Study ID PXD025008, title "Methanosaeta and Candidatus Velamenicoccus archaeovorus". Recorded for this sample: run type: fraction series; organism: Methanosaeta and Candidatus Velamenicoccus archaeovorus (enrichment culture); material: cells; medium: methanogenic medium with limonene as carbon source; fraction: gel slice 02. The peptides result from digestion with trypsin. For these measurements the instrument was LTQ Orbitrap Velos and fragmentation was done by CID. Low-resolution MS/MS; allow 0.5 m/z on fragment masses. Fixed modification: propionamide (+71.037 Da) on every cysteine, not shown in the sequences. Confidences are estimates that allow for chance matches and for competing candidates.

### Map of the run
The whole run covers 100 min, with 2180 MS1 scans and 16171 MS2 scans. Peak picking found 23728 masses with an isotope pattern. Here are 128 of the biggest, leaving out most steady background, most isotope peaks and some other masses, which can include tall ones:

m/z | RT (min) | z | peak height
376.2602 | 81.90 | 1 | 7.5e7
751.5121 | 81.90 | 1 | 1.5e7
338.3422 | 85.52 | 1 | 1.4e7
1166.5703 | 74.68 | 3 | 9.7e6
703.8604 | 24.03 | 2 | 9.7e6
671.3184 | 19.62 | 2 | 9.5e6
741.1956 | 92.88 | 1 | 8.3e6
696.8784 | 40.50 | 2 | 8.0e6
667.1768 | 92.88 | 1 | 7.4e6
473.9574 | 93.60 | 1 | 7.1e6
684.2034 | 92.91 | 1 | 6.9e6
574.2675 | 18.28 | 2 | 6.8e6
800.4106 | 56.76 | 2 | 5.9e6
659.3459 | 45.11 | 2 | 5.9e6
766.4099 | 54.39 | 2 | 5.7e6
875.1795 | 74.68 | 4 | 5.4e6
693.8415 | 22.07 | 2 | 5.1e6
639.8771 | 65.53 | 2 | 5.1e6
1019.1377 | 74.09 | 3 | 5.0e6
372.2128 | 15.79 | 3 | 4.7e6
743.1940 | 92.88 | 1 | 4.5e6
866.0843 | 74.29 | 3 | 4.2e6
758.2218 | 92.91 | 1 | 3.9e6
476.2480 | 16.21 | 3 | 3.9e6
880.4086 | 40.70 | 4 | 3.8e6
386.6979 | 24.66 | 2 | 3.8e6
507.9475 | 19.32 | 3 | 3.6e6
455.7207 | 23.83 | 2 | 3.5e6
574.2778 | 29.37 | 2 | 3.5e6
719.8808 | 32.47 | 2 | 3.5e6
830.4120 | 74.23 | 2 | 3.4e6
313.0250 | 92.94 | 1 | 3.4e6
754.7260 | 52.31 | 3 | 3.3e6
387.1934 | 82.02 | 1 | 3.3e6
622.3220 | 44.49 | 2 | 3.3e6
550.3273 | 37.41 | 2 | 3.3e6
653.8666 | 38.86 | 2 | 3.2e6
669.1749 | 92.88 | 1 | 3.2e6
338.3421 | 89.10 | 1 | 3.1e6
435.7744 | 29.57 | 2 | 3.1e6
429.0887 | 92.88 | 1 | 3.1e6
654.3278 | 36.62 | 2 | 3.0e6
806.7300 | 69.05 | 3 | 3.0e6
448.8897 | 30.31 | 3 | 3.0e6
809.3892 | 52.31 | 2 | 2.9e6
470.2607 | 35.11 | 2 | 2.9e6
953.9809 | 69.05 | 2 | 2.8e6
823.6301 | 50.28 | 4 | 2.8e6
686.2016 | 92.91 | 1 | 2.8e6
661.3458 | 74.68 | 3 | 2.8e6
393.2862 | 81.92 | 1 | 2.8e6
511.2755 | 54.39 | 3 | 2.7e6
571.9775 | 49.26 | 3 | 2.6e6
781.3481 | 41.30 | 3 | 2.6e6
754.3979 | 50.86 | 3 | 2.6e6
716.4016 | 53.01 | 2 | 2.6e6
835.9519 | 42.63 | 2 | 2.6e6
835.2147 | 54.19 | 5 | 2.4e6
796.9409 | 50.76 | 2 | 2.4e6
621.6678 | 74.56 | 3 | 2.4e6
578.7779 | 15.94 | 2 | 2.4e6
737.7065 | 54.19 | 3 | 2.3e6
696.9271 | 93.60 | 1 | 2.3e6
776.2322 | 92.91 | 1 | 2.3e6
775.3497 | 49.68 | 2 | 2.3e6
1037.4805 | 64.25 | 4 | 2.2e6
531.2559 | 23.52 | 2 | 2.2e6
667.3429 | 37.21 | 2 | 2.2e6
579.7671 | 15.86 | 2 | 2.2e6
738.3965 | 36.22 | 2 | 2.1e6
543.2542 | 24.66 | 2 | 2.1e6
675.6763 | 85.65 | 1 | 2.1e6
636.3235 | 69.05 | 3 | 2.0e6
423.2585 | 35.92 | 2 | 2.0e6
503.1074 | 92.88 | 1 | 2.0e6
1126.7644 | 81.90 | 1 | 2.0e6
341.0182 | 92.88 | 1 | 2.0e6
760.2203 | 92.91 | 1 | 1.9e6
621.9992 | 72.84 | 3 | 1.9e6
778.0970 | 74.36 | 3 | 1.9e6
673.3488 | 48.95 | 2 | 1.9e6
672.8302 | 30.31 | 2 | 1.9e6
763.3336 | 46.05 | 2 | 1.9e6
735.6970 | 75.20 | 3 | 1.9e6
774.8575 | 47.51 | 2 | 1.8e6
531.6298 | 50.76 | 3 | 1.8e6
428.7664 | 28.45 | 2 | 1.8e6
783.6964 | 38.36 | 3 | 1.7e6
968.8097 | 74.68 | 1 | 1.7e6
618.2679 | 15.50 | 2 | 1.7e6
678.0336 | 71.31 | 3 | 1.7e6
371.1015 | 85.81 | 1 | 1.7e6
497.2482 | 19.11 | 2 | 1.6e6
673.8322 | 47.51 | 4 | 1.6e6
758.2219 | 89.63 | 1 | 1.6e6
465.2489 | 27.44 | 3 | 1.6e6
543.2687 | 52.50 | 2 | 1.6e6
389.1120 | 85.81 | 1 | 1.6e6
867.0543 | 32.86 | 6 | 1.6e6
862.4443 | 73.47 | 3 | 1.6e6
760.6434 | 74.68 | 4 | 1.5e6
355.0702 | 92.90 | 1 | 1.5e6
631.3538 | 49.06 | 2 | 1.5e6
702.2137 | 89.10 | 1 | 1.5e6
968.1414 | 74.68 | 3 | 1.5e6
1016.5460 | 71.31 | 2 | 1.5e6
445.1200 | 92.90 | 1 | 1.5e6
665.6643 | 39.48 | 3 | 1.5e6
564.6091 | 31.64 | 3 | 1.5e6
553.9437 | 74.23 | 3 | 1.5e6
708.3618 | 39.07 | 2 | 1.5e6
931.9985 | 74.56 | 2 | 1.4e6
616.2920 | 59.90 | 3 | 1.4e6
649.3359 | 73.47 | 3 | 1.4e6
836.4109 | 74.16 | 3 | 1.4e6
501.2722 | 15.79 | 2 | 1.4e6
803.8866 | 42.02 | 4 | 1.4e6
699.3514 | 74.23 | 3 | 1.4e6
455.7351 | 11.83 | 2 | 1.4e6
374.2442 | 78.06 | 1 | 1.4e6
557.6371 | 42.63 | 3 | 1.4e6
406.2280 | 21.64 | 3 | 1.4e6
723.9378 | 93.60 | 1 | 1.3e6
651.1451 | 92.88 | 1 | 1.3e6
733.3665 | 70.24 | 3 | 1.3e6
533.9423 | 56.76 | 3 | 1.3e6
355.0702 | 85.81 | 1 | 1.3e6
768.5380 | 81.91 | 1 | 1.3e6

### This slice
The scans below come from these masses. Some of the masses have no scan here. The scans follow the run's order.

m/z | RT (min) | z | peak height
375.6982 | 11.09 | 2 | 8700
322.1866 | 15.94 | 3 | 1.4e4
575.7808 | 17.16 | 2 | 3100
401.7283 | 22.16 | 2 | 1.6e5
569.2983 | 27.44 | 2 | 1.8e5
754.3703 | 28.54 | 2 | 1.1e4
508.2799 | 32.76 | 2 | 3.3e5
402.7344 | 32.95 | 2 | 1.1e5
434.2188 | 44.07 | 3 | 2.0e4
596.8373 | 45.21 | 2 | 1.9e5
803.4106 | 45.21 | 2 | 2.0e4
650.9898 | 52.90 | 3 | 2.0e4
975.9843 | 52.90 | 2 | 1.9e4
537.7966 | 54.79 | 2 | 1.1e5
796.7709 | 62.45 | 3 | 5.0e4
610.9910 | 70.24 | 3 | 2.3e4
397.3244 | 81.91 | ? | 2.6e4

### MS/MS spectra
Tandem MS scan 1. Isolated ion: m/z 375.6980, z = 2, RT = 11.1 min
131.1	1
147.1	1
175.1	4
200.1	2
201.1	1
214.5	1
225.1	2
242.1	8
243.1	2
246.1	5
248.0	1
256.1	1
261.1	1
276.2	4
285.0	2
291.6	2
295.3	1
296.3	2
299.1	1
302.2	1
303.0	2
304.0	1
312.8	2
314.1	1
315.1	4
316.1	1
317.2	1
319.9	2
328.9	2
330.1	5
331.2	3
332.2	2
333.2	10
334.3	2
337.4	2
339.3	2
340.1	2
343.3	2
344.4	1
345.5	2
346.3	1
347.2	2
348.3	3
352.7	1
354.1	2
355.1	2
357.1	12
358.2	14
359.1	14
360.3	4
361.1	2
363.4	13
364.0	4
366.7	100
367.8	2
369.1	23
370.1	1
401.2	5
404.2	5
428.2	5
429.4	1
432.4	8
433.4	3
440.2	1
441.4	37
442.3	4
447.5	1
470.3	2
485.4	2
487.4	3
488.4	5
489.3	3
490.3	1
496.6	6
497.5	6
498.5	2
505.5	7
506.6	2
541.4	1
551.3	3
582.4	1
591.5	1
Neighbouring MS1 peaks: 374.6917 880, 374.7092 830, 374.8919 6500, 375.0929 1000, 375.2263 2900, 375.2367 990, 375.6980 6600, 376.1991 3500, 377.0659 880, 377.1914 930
Peptide candidates:
* QAFASAR (90%)
Assignments:
prec-H2O^2+ 366.7
y3 333.2
b3-NH3 330.1
y2 246.1
y4 404.2
b4-NH3 401.2
y3-H2O 315.1
y1 175.1
y5 551.3

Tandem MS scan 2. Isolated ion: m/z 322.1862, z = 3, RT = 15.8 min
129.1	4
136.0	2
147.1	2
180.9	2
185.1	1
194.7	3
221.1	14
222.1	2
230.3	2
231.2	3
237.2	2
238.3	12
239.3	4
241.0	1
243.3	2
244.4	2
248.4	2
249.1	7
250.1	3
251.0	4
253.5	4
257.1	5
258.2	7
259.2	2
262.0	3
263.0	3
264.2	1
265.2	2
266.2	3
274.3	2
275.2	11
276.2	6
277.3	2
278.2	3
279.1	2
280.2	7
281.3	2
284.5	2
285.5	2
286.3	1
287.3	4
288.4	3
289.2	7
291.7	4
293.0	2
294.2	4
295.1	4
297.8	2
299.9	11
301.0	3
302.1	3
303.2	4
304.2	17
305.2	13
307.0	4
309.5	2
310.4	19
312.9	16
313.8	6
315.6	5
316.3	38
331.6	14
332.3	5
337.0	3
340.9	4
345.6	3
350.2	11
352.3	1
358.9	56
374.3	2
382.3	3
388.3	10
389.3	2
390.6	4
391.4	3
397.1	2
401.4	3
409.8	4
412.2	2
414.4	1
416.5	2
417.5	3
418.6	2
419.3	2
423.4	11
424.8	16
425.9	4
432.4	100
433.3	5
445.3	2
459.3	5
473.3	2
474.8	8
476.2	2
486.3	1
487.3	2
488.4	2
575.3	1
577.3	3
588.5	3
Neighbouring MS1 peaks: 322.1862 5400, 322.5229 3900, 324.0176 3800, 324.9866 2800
Peptide candidates:
* TFKEALQK (99%)
Assignments:
y7^2+ 432.4
y6^2+ 358.9
prec-H2O^3+ 316.3
a2 221.1
y7-H2O^2+ 423.4
y2 275.2
y3 388.3
b2 249.1
y4 459.3
b5 577.3
y3 13C 389.3

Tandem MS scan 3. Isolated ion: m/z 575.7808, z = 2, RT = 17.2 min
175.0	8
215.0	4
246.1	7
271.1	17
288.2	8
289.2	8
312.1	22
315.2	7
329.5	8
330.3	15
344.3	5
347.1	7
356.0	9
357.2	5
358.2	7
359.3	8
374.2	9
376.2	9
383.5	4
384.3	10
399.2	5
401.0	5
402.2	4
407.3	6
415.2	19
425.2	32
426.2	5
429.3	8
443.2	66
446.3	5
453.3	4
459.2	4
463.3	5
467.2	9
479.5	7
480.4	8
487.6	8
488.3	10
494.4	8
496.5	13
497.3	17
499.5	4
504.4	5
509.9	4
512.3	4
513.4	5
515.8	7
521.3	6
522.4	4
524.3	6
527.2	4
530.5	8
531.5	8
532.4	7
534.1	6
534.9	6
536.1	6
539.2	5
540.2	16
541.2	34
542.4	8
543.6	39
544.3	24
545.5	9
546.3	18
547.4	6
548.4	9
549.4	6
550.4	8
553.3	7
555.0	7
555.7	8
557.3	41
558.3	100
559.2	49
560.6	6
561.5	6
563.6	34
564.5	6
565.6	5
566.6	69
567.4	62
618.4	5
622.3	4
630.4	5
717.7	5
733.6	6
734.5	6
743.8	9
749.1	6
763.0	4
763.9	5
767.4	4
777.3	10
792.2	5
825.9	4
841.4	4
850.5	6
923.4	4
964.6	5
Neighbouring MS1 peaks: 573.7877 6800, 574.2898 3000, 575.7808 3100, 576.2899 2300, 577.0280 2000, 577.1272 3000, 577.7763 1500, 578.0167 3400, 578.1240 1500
Peptide candidates:
* ASSQM(+15.99)AAEALR (99%)
Assignments:
prec-H2O^2+ 566.6
y5 559.2
y2-NH3 or y5-H2O^2+ 271.1
y10^2+ 540.2
y4 488.3
y7 777.3
b4 374.2
b4-H2O 356.0
y2 288.2
y3 359.3
y1 175.0
b3 246.1
b5 521.3
y6 630.4
b8 792.2

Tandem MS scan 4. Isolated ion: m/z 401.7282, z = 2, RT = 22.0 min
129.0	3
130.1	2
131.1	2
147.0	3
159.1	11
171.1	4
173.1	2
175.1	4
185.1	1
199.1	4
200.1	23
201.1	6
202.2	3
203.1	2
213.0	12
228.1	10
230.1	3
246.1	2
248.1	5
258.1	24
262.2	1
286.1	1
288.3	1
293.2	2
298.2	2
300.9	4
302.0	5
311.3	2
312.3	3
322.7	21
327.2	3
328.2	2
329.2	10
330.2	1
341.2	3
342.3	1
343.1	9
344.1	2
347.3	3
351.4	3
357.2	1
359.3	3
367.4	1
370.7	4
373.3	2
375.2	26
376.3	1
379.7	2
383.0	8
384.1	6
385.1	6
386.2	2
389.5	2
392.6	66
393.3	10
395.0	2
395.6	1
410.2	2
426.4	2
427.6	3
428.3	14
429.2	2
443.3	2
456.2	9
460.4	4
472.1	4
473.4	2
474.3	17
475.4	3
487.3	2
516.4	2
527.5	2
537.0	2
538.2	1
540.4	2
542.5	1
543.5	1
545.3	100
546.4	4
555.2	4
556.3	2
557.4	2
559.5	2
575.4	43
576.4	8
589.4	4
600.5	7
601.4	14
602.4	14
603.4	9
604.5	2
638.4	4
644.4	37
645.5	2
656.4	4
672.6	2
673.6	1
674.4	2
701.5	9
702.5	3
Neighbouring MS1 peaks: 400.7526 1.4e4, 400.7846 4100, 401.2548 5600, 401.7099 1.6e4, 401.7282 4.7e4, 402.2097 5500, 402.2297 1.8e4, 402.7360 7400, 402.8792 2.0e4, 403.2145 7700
Peptide candidates:
* TGVAVPMK (99%)
Assignments:
y5 545.3
prec-H2O^2+ 392.6
y6 644.4
y3 375.2
b3 258.1
y6^2+ 322.7
y4 474.3
b5 428.3
b2 159.1
b4 329.2
y7 701.5
b7 656.4
y5 13C 546.4
b7-H2O 638.4
a3 230.1
y1 147.0
y4 13C 475.4
y7 13C 702.5
b5-H2O 410.2
y6 13C 645.5
b4-H2O 311.3
b5 13C 429.2
y3 13C 376.3

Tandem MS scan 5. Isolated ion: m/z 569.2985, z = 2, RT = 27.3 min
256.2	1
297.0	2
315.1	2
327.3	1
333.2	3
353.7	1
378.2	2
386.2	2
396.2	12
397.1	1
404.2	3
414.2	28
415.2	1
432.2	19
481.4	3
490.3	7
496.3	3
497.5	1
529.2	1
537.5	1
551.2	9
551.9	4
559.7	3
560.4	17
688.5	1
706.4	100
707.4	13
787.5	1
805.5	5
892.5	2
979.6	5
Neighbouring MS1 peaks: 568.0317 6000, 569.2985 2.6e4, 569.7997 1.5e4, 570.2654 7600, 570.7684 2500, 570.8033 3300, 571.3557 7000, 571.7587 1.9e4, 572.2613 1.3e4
Peptide candidates:
* SASSVPIYGTR (99%)
Assignments:
y6 706.4
b5-H2O 414.2
b5 432.2
prec-H2O^2+ 560.4
y6 13C 707.4
y9^2+ 490.3
y9 979.6
y9-H2O^2+ 481.4
a5 404.2
y4 496.3
y8 892.5
y4 13C 497.5

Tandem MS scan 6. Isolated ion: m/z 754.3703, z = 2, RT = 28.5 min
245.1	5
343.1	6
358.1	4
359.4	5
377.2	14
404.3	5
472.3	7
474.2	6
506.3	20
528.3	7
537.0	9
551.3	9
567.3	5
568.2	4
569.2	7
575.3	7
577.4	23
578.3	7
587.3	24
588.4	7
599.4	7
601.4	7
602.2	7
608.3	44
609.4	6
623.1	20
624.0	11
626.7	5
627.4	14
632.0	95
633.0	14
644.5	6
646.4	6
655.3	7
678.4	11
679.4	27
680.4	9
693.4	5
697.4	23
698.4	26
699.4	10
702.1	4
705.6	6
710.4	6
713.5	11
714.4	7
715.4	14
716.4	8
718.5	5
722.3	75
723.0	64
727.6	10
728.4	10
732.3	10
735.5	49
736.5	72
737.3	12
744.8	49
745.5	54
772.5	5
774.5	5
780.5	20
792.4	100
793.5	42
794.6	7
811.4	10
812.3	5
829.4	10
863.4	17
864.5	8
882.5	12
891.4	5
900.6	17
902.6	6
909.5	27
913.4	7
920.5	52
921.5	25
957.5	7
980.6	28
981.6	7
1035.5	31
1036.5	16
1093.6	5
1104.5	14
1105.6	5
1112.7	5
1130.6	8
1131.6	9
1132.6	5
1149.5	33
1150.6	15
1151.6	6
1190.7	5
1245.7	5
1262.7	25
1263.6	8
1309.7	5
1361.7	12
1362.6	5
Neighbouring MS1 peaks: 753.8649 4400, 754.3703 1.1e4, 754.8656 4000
Peptide candidates:
* VVSEIAETAGM(+15.99)EQK (99%)
Assignments:
prec-H2O^2+ 745.5
y5 608.3
y9 980.6
y8 909.5
y6 679.4
y7 780.5
b9 900.6
b11 1104.5
b9-H2O 882.5
b13 1361.7
b7 728.4
b8 829.4
b8-H2O 811.4
y4 551.3
y6 13C 680.4
b6 599.4
y9 13C 981.6
b5 528.3
b10 957.5
y12^2+ 655.3
b7-H2O 710.4
y5 13C 609.4
y3 404.3
y8-H2O 891.4
y10 1093.6
b11 13C 1105.6
b13 13C 1362.6
y12 1309.7
b8-H2O 13C 812.3

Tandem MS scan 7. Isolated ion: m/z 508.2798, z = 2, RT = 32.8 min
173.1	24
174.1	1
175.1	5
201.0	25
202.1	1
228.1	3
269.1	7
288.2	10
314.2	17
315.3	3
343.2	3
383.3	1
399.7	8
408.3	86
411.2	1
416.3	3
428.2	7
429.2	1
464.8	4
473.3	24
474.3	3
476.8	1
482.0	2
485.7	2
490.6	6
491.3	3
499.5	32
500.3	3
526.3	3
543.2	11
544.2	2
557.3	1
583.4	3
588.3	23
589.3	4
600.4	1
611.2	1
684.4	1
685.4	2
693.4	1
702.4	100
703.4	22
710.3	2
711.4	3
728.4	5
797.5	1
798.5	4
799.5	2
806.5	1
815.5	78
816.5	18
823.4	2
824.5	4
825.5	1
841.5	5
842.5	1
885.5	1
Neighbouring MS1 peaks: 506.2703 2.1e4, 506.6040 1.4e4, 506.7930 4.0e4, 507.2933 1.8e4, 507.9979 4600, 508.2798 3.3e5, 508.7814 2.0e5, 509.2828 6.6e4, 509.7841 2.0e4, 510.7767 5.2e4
Peptide candidates:
* SLINDGQLR (99%)
Assignments:
y6 702.4
y7^2+ 408.3
y7 815.5
prec-H2O^2+ 499.5
b2 201.0
a2 173.1
y4 473.3
y5 588.3
y6 13C 703.4
y7 13C 816.5
b3 314.2
b5 543.2
y2 288.2
b4 428.2
y1 175.1
b8 841.5
b7 728.4
b8-NH3 824.5
y8^2+ 464.8
y5 13C 589.3
y7-NH3 798.5
y3 416.3
b6-NH3 583.4
y4 13C 474.3
b5-NH3 526.3
b7-NH3 711.4
b8-H2O 823.4
b5 13C 544.2
y7-NH3 13C 799.5
b8-NH3 13C 825.5
b8 13C 842.5
b4 13C 429.2

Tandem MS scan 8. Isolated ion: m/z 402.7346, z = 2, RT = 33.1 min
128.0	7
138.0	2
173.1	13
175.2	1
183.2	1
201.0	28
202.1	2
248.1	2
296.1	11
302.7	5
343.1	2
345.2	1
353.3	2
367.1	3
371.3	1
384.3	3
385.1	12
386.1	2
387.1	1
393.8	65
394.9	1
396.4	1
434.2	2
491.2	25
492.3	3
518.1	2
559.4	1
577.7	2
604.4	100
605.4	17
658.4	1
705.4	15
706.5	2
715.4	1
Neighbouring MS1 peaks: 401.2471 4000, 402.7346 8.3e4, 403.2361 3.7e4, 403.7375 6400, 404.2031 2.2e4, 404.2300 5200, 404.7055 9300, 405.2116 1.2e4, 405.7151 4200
Peptide candidates:
* VTIGWTK (99%)
Assignments:
y5 604.4
prec-H2O^2+ 393.8
b2 201.0
y4 491.2
y5 13C 605.4
y6 705.4
a2 173.1
b3-H2O 296.1
y5^2+ 302.7
y4 13C 492.3
y3 434.2
y6 13C 706.5
y2 248.1

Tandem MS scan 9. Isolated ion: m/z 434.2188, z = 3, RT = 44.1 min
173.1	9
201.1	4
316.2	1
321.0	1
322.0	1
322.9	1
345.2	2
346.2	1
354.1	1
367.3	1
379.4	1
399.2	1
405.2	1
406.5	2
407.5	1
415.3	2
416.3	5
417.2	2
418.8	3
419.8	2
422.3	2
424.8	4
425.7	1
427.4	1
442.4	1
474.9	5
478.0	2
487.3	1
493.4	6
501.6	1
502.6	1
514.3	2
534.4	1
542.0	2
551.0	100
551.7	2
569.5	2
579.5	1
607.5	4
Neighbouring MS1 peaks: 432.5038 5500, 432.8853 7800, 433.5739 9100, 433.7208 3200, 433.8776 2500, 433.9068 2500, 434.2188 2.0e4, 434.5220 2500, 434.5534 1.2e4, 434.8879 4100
Peptide candidates:
* SLDIDKDFGYK (99%)
Assignments:
y9^2+ 551.0
a2 173.1
y8^2+ 493.4
b2 201.1
y10^2+ 607.5

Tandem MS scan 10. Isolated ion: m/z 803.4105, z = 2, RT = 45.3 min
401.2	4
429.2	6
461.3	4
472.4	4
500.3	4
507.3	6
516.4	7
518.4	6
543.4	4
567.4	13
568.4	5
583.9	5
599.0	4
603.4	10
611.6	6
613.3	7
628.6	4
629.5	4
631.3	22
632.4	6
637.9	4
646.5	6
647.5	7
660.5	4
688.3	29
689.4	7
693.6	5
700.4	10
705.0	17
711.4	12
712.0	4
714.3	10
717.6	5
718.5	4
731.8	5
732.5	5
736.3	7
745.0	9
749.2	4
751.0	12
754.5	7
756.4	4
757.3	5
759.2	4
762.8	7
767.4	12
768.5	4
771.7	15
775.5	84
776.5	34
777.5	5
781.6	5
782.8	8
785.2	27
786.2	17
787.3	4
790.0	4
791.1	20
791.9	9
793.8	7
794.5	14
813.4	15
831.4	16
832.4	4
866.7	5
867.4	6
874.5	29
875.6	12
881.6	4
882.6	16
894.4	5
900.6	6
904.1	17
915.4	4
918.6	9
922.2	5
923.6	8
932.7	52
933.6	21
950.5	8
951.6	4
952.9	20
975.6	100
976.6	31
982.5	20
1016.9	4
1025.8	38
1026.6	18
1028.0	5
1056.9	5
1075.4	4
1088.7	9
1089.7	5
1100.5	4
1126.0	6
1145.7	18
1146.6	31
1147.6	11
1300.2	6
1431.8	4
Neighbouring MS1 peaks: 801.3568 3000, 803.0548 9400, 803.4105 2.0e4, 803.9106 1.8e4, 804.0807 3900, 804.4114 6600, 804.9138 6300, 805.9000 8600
Peptide candidates:
* LAEM(+15.99)GITVSGDELVR (99%)
Assignments:
y9 975.6
y7 775.5
y7 13C 776.5
y9 13C 976.6
y6 688.3
y8 874.5
b6 or y5 631.3
y11 1145.7
b8 831.4
b8-H2O 813.4
prec-H2O^2+ 794.5
y13^2+ 711.4
y8 13C 875.6
b7-H2O 714.3
a6 603.4
b9 918.6
y10 1088.7
y4 516.4
y6 13C 689.4
b5 518.4
b7 732.5
y10 13C 1089.7
b14 1431.8
b4 461.3
b5-H2O 500.3
b8 13C 832.4

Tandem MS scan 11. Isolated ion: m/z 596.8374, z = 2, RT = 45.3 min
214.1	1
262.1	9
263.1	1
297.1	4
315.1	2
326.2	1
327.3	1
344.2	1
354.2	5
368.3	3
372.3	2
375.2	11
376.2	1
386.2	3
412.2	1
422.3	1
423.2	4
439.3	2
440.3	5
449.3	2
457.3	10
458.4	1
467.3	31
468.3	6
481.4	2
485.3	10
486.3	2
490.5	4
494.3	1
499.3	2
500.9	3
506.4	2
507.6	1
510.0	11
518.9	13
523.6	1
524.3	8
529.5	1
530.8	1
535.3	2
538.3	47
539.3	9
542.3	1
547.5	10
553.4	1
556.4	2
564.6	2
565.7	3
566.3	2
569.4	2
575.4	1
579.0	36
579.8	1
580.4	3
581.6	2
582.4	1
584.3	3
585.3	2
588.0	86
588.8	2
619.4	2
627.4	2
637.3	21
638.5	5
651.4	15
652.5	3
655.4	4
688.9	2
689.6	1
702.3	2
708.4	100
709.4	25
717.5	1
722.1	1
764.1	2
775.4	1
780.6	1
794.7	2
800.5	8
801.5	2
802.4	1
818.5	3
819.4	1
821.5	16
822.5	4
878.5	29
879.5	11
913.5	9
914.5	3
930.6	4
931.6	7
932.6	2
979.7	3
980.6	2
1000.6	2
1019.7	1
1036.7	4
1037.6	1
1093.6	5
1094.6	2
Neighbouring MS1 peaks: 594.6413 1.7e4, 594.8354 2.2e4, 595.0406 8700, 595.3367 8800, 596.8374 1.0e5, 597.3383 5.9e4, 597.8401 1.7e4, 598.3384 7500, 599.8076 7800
Peptide candidates:
* VGGTGLGLYISR (99%)
Assignments:
y6 708.4
prec-H2O^2+ 588.0
y4 538.3
b6-H2O 467.3
y8 878.5
y6 13C 709.4
b8-H2O 637.3
y7 821.5
y5 651.4
y10^2+ 518.9
y3 375.2
y8 13C 879.5
y10-H2O^2+ 510.0
a6 457.3
b6 485.3
y11^2+ 547.5
b10-H2O 913.5
y2 262.1
y4 13C 539.3
b9-H2O 800.5
b7-H2O 524.3
b10 931.6
b6-H2O 13C 468.3
y11 1093.6
b5-H2O 354.2
b8-H2O 13C 638.5
y7 13C 822.5
y10 1036.7
b4-H2O 297.1
b8 655.4
y5 13C 652.5
y9 979.7
b10-H2O 13C 914.5
b9 818.5
b4 315.1
b9-H2O 13C 801.5
b10 13C 932.6
y11 13C 1094.6
a8 627.4
b11-H2O 1000.6
b6 13C 486.3
y9 13C 980.6
b9 13C 819.4
y10 13C 1037.6
y3 13C 376.2

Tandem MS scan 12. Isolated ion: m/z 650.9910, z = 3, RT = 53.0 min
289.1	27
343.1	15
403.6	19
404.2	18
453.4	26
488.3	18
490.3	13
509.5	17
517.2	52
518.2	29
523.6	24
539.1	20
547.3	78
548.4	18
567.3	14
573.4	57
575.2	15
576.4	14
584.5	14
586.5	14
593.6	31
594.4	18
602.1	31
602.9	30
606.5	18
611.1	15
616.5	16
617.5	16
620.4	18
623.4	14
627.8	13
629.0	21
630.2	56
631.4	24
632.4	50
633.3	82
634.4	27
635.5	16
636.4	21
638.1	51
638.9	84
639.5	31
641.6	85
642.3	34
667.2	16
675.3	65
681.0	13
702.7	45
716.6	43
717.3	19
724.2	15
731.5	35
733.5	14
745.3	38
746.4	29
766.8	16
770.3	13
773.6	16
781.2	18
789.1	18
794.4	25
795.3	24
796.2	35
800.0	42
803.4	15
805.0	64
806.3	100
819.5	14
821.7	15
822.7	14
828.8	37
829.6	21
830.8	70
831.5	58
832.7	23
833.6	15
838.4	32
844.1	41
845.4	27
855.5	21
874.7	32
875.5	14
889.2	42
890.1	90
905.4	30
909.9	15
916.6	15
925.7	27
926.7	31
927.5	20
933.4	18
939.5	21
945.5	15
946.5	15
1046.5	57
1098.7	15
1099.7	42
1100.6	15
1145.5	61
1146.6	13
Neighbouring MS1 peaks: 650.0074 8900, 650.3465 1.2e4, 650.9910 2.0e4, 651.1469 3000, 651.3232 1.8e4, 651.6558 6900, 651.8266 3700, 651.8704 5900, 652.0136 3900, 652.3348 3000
Peptide candidates:
* AGITPESYNIVMQGDVTR (99%)
Assignments:
y7 806.3
b12^2+ 638.9
y5 547.3
y6 675.3
y14^2+ 805.0
b11 1145.5
b10 1046.5
b11^2+ 573.4
b13^2+ 702.7
b17^2+ 889.2
b14^2+ 731.5
b16^2+ 838.4
y8 905.4
y15^2+ 855.5
b9 933.4
y5 13C 548.4
b15^2+ 789.1
b4 343.1
y4 490.3
b11 13C 1146.6

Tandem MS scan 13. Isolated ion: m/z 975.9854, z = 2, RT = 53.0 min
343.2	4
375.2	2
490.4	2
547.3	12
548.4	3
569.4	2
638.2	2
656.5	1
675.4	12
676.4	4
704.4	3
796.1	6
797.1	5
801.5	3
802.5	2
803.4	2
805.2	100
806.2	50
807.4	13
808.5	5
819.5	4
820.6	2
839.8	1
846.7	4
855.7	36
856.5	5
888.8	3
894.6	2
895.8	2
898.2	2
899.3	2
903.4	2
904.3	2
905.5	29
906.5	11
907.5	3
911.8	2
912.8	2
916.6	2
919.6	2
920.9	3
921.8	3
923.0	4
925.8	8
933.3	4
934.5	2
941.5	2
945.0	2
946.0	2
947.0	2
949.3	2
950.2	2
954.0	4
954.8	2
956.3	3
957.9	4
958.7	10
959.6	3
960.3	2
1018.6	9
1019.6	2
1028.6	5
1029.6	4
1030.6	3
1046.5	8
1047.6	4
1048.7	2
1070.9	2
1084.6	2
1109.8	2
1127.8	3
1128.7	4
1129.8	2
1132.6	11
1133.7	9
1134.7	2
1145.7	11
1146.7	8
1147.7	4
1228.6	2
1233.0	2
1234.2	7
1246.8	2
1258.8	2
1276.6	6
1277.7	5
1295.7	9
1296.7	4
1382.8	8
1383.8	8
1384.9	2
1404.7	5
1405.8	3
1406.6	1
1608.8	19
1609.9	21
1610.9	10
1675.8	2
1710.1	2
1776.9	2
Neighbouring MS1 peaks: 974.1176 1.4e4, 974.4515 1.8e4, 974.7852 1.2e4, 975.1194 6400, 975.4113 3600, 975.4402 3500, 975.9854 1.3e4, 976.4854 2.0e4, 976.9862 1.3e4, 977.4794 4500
The same neutral mass as scan 12, at another charge and at about the same time. The peaks in common include that scan's b10, b11, y4, y5, y6, y8, y14^2+ and y15^2+.
Peptide candidates:
* AGITPESYNIVMQGDVTR (99%)
Assignments:
y14^2+ 805.2
y15^2+ 855.7
y8 905.5
y14 13C 1609.9
y14 1608.8
y6 675.4
y5 547.3
y10 1132.6
b11 1145.7
y8 13C 906.5
y10 13C 1133.7
y11 1295.7
y9 1018.6
y12 1382.8
b10 1046.5
b11 13C 1146.7
y12 13C 1383.8
b12 1276.6
b13 1404.7
b10-H2O 1028.6
b11-NH3 1128.7
b8 819.5
b4 343.2
b10 13C 1047.6
y6 13C 676.4
y11 13C 1296.7
b13 13C 1405.8
b8-H2O 801.5
b11-H2O 1127.8
y5 13C 548.4
b11-NH3 13C 1129.8
y9 13C 1019.6
y3 375.2
b9-NH3 916.6
b6 569.4
y4 490.4
b16 1675.8
b8 13C 820.6
b17 1776.9

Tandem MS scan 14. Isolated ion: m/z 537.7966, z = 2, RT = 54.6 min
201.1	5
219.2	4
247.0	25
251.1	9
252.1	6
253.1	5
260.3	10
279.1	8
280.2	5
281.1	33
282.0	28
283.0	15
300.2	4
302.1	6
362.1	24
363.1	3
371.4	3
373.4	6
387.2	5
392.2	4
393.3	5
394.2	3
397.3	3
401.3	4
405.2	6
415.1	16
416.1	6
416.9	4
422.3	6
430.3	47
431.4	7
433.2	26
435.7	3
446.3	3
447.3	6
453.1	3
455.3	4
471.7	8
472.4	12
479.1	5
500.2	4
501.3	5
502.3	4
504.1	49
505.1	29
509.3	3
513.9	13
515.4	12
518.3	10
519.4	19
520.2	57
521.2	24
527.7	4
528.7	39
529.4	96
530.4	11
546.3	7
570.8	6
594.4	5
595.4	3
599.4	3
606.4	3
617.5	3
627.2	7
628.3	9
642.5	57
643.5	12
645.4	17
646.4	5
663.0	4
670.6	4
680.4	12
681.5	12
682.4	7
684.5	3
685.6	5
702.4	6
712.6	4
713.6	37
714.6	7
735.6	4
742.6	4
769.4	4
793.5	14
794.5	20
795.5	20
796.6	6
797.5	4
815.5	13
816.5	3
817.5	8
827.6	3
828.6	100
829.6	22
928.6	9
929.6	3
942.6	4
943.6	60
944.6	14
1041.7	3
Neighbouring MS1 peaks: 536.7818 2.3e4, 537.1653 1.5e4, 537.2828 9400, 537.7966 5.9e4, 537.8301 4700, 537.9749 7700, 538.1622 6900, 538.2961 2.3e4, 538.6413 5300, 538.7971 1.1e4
Peptide candidates:
* MDDAIVGILK (99%)
Assignments:
y8 828.6
y5 529.4
y9 943.6
y6 642.5
y4 430.3
prec-H2O^2+ 528.7
y7 713.6
b4 433.2
b2 247.0
b3 362.1
y8 13C 829.6
b6 645.4
b4-H2O 415.1
y9 13C 944.6
b8 815.5
y6 13C 643.5
y9^2+ 472.4
y5 13C 530.4
y2 260.3
a5 518.3
b9 928.6
y4 13C 431.4
y7 13C 714.6
b5 546.3
a4 405.2
y3 373.4
b7 702.4
b4-H2O 13C 416.1
b6 13C 646.4
a2 219.2
b8 13C 816.5
b9 13C 929.6
b3 13C 363.1

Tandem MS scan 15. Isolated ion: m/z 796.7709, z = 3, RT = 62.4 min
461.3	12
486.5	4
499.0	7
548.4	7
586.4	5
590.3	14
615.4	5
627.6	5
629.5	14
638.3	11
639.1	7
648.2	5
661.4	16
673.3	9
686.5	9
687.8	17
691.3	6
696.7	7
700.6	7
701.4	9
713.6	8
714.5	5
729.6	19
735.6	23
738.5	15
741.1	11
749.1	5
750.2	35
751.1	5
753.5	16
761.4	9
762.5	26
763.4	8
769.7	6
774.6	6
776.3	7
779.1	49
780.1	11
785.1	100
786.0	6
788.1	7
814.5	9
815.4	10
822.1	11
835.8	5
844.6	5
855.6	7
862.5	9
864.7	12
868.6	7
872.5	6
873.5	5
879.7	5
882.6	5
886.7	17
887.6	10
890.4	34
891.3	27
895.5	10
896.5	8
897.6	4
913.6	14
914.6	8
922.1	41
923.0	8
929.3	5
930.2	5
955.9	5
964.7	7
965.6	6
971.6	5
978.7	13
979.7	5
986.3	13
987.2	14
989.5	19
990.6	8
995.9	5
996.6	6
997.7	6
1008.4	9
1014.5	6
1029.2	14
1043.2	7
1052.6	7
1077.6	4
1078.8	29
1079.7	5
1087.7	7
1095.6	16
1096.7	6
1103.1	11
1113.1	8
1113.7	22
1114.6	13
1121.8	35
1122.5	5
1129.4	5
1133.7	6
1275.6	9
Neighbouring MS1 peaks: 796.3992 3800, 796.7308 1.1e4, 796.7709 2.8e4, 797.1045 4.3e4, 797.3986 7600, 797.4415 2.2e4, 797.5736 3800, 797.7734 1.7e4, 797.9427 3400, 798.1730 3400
Peptide candidates:
* LTALNTSIVTVGTQVQTAESNIK (99%)
Assignments:
y15-H2O^2+ 779.1
b22^2+ 1121.8
b15^2+ 750.2
y8 890.4
y7 762.5
b11 1113.7
y14-H2O^2+ 729.6
y9 989.5
y13^2+ 687.8
y6 661.4
y14^2+ 738.5
y5 590.3
y12-H2O^2+ 629.5
b9 913.6
b11 13C 1114.6
y4 461.3
b17^2+ 864.7
b15-H2O^2+ 741.1
y12^2+ 638.3
b9-H2O 895.5
b20^2+ 1008.4
y12 1275.6
b8 814.5
b7 701.4
y7 13C 763.4
b9 13C 914.6
y9 13C 990.6
y15^2+ 788.1
y21^2+ 1087.7
b10-H2O 996.6
b10 1014.5
y16^2+ 844.6
y9-H2O 971.6

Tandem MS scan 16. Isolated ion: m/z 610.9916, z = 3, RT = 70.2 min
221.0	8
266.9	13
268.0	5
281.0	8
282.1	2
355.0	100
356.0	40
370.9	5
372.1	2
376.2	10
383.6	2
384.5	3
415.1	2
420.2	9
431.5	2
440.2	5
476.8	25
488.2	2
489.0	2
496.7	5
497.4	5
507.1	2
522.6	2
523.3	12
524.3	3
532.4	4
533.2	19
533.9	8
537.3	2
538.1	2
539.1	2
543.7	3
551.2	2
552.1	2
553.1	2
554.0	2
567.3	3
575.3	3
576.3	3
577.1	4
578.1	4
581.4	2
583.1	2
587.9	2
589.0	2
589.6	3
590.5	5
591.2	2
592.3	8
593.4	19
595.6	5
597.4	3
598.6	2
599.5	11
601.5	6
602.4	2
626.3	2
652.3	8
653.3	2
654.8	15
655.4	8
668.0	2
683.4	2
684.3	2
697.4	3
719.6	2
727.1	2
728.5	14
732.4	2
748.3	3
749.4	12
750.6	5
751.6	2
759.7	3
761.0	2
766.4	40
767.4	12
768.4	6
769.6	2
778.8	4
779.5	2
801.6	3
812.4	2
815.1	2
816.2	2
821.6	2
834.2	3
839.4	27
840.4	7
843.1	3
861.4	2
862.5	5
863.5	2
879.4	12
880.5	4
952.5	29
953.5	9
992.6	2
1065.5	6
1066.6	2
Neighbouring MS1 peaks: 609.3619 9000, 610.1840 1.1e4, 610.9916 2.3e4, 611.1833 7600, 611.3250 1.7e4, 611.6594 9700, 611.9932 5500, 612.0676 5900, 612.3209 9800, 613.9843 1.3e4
Peptide candidates:
* SPQAIEAAALLNEFTQK (99%)
Assignments:
y6 766.4
b10 952.5
b9 839.4
b10^2+ 476.8
b11^2+ 533.2
b13^2+ 654.8
b14^2+ 728.5
y7 879.4
y6-NH3 749.4
y4 523.3
y6 13C 767.4
y3 376.2
b9^2+ 420.2
b10 13C 953.5
y5 652.3
b9 13C 840.4
b11 1065.5
b15^2+ 778.8
y7 13C 880.5
y9^2+ 532.4
y6-H2O 748.3
b7 697.4
y8 992.6
y7-H2O 861.4
b11 13C 1066.6
y5 13C 653.3

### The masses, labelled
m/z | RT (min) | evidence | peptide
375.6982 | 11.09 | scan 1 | QAFASAR
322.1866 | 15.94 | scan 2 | TFKEALQK
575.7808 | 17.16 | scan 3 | ASSQM(+15.99)AAEALR
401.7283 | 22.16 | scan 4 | TGVAVPMK
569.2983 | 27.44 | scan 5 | SASSVPIYGTR
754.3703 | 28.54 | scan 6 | VVSEIAETAGM(+15.99)EQK
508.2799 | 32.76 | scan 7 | SLINDGQLR
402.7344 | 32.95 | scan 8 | VTIGWTK
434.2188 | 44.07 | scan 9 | SLDIDKDFGYK
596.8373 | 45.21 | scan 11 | VGGTGLGLYISR
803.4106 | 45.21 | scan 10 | LAEM(+15.99)GITVSGDELVR
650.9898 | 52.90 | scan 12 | AGITPESYNIVMQGDVTR
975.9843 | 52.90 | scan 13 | AGITPESYNIVMQGDVTR
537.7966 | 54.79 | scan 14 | MDDAIVGILK
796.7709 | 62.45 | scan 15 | LTALNTSIVTVGTQVQTAESNIK
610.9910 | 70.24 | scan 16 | SPQAIEAAALLNEFTQK
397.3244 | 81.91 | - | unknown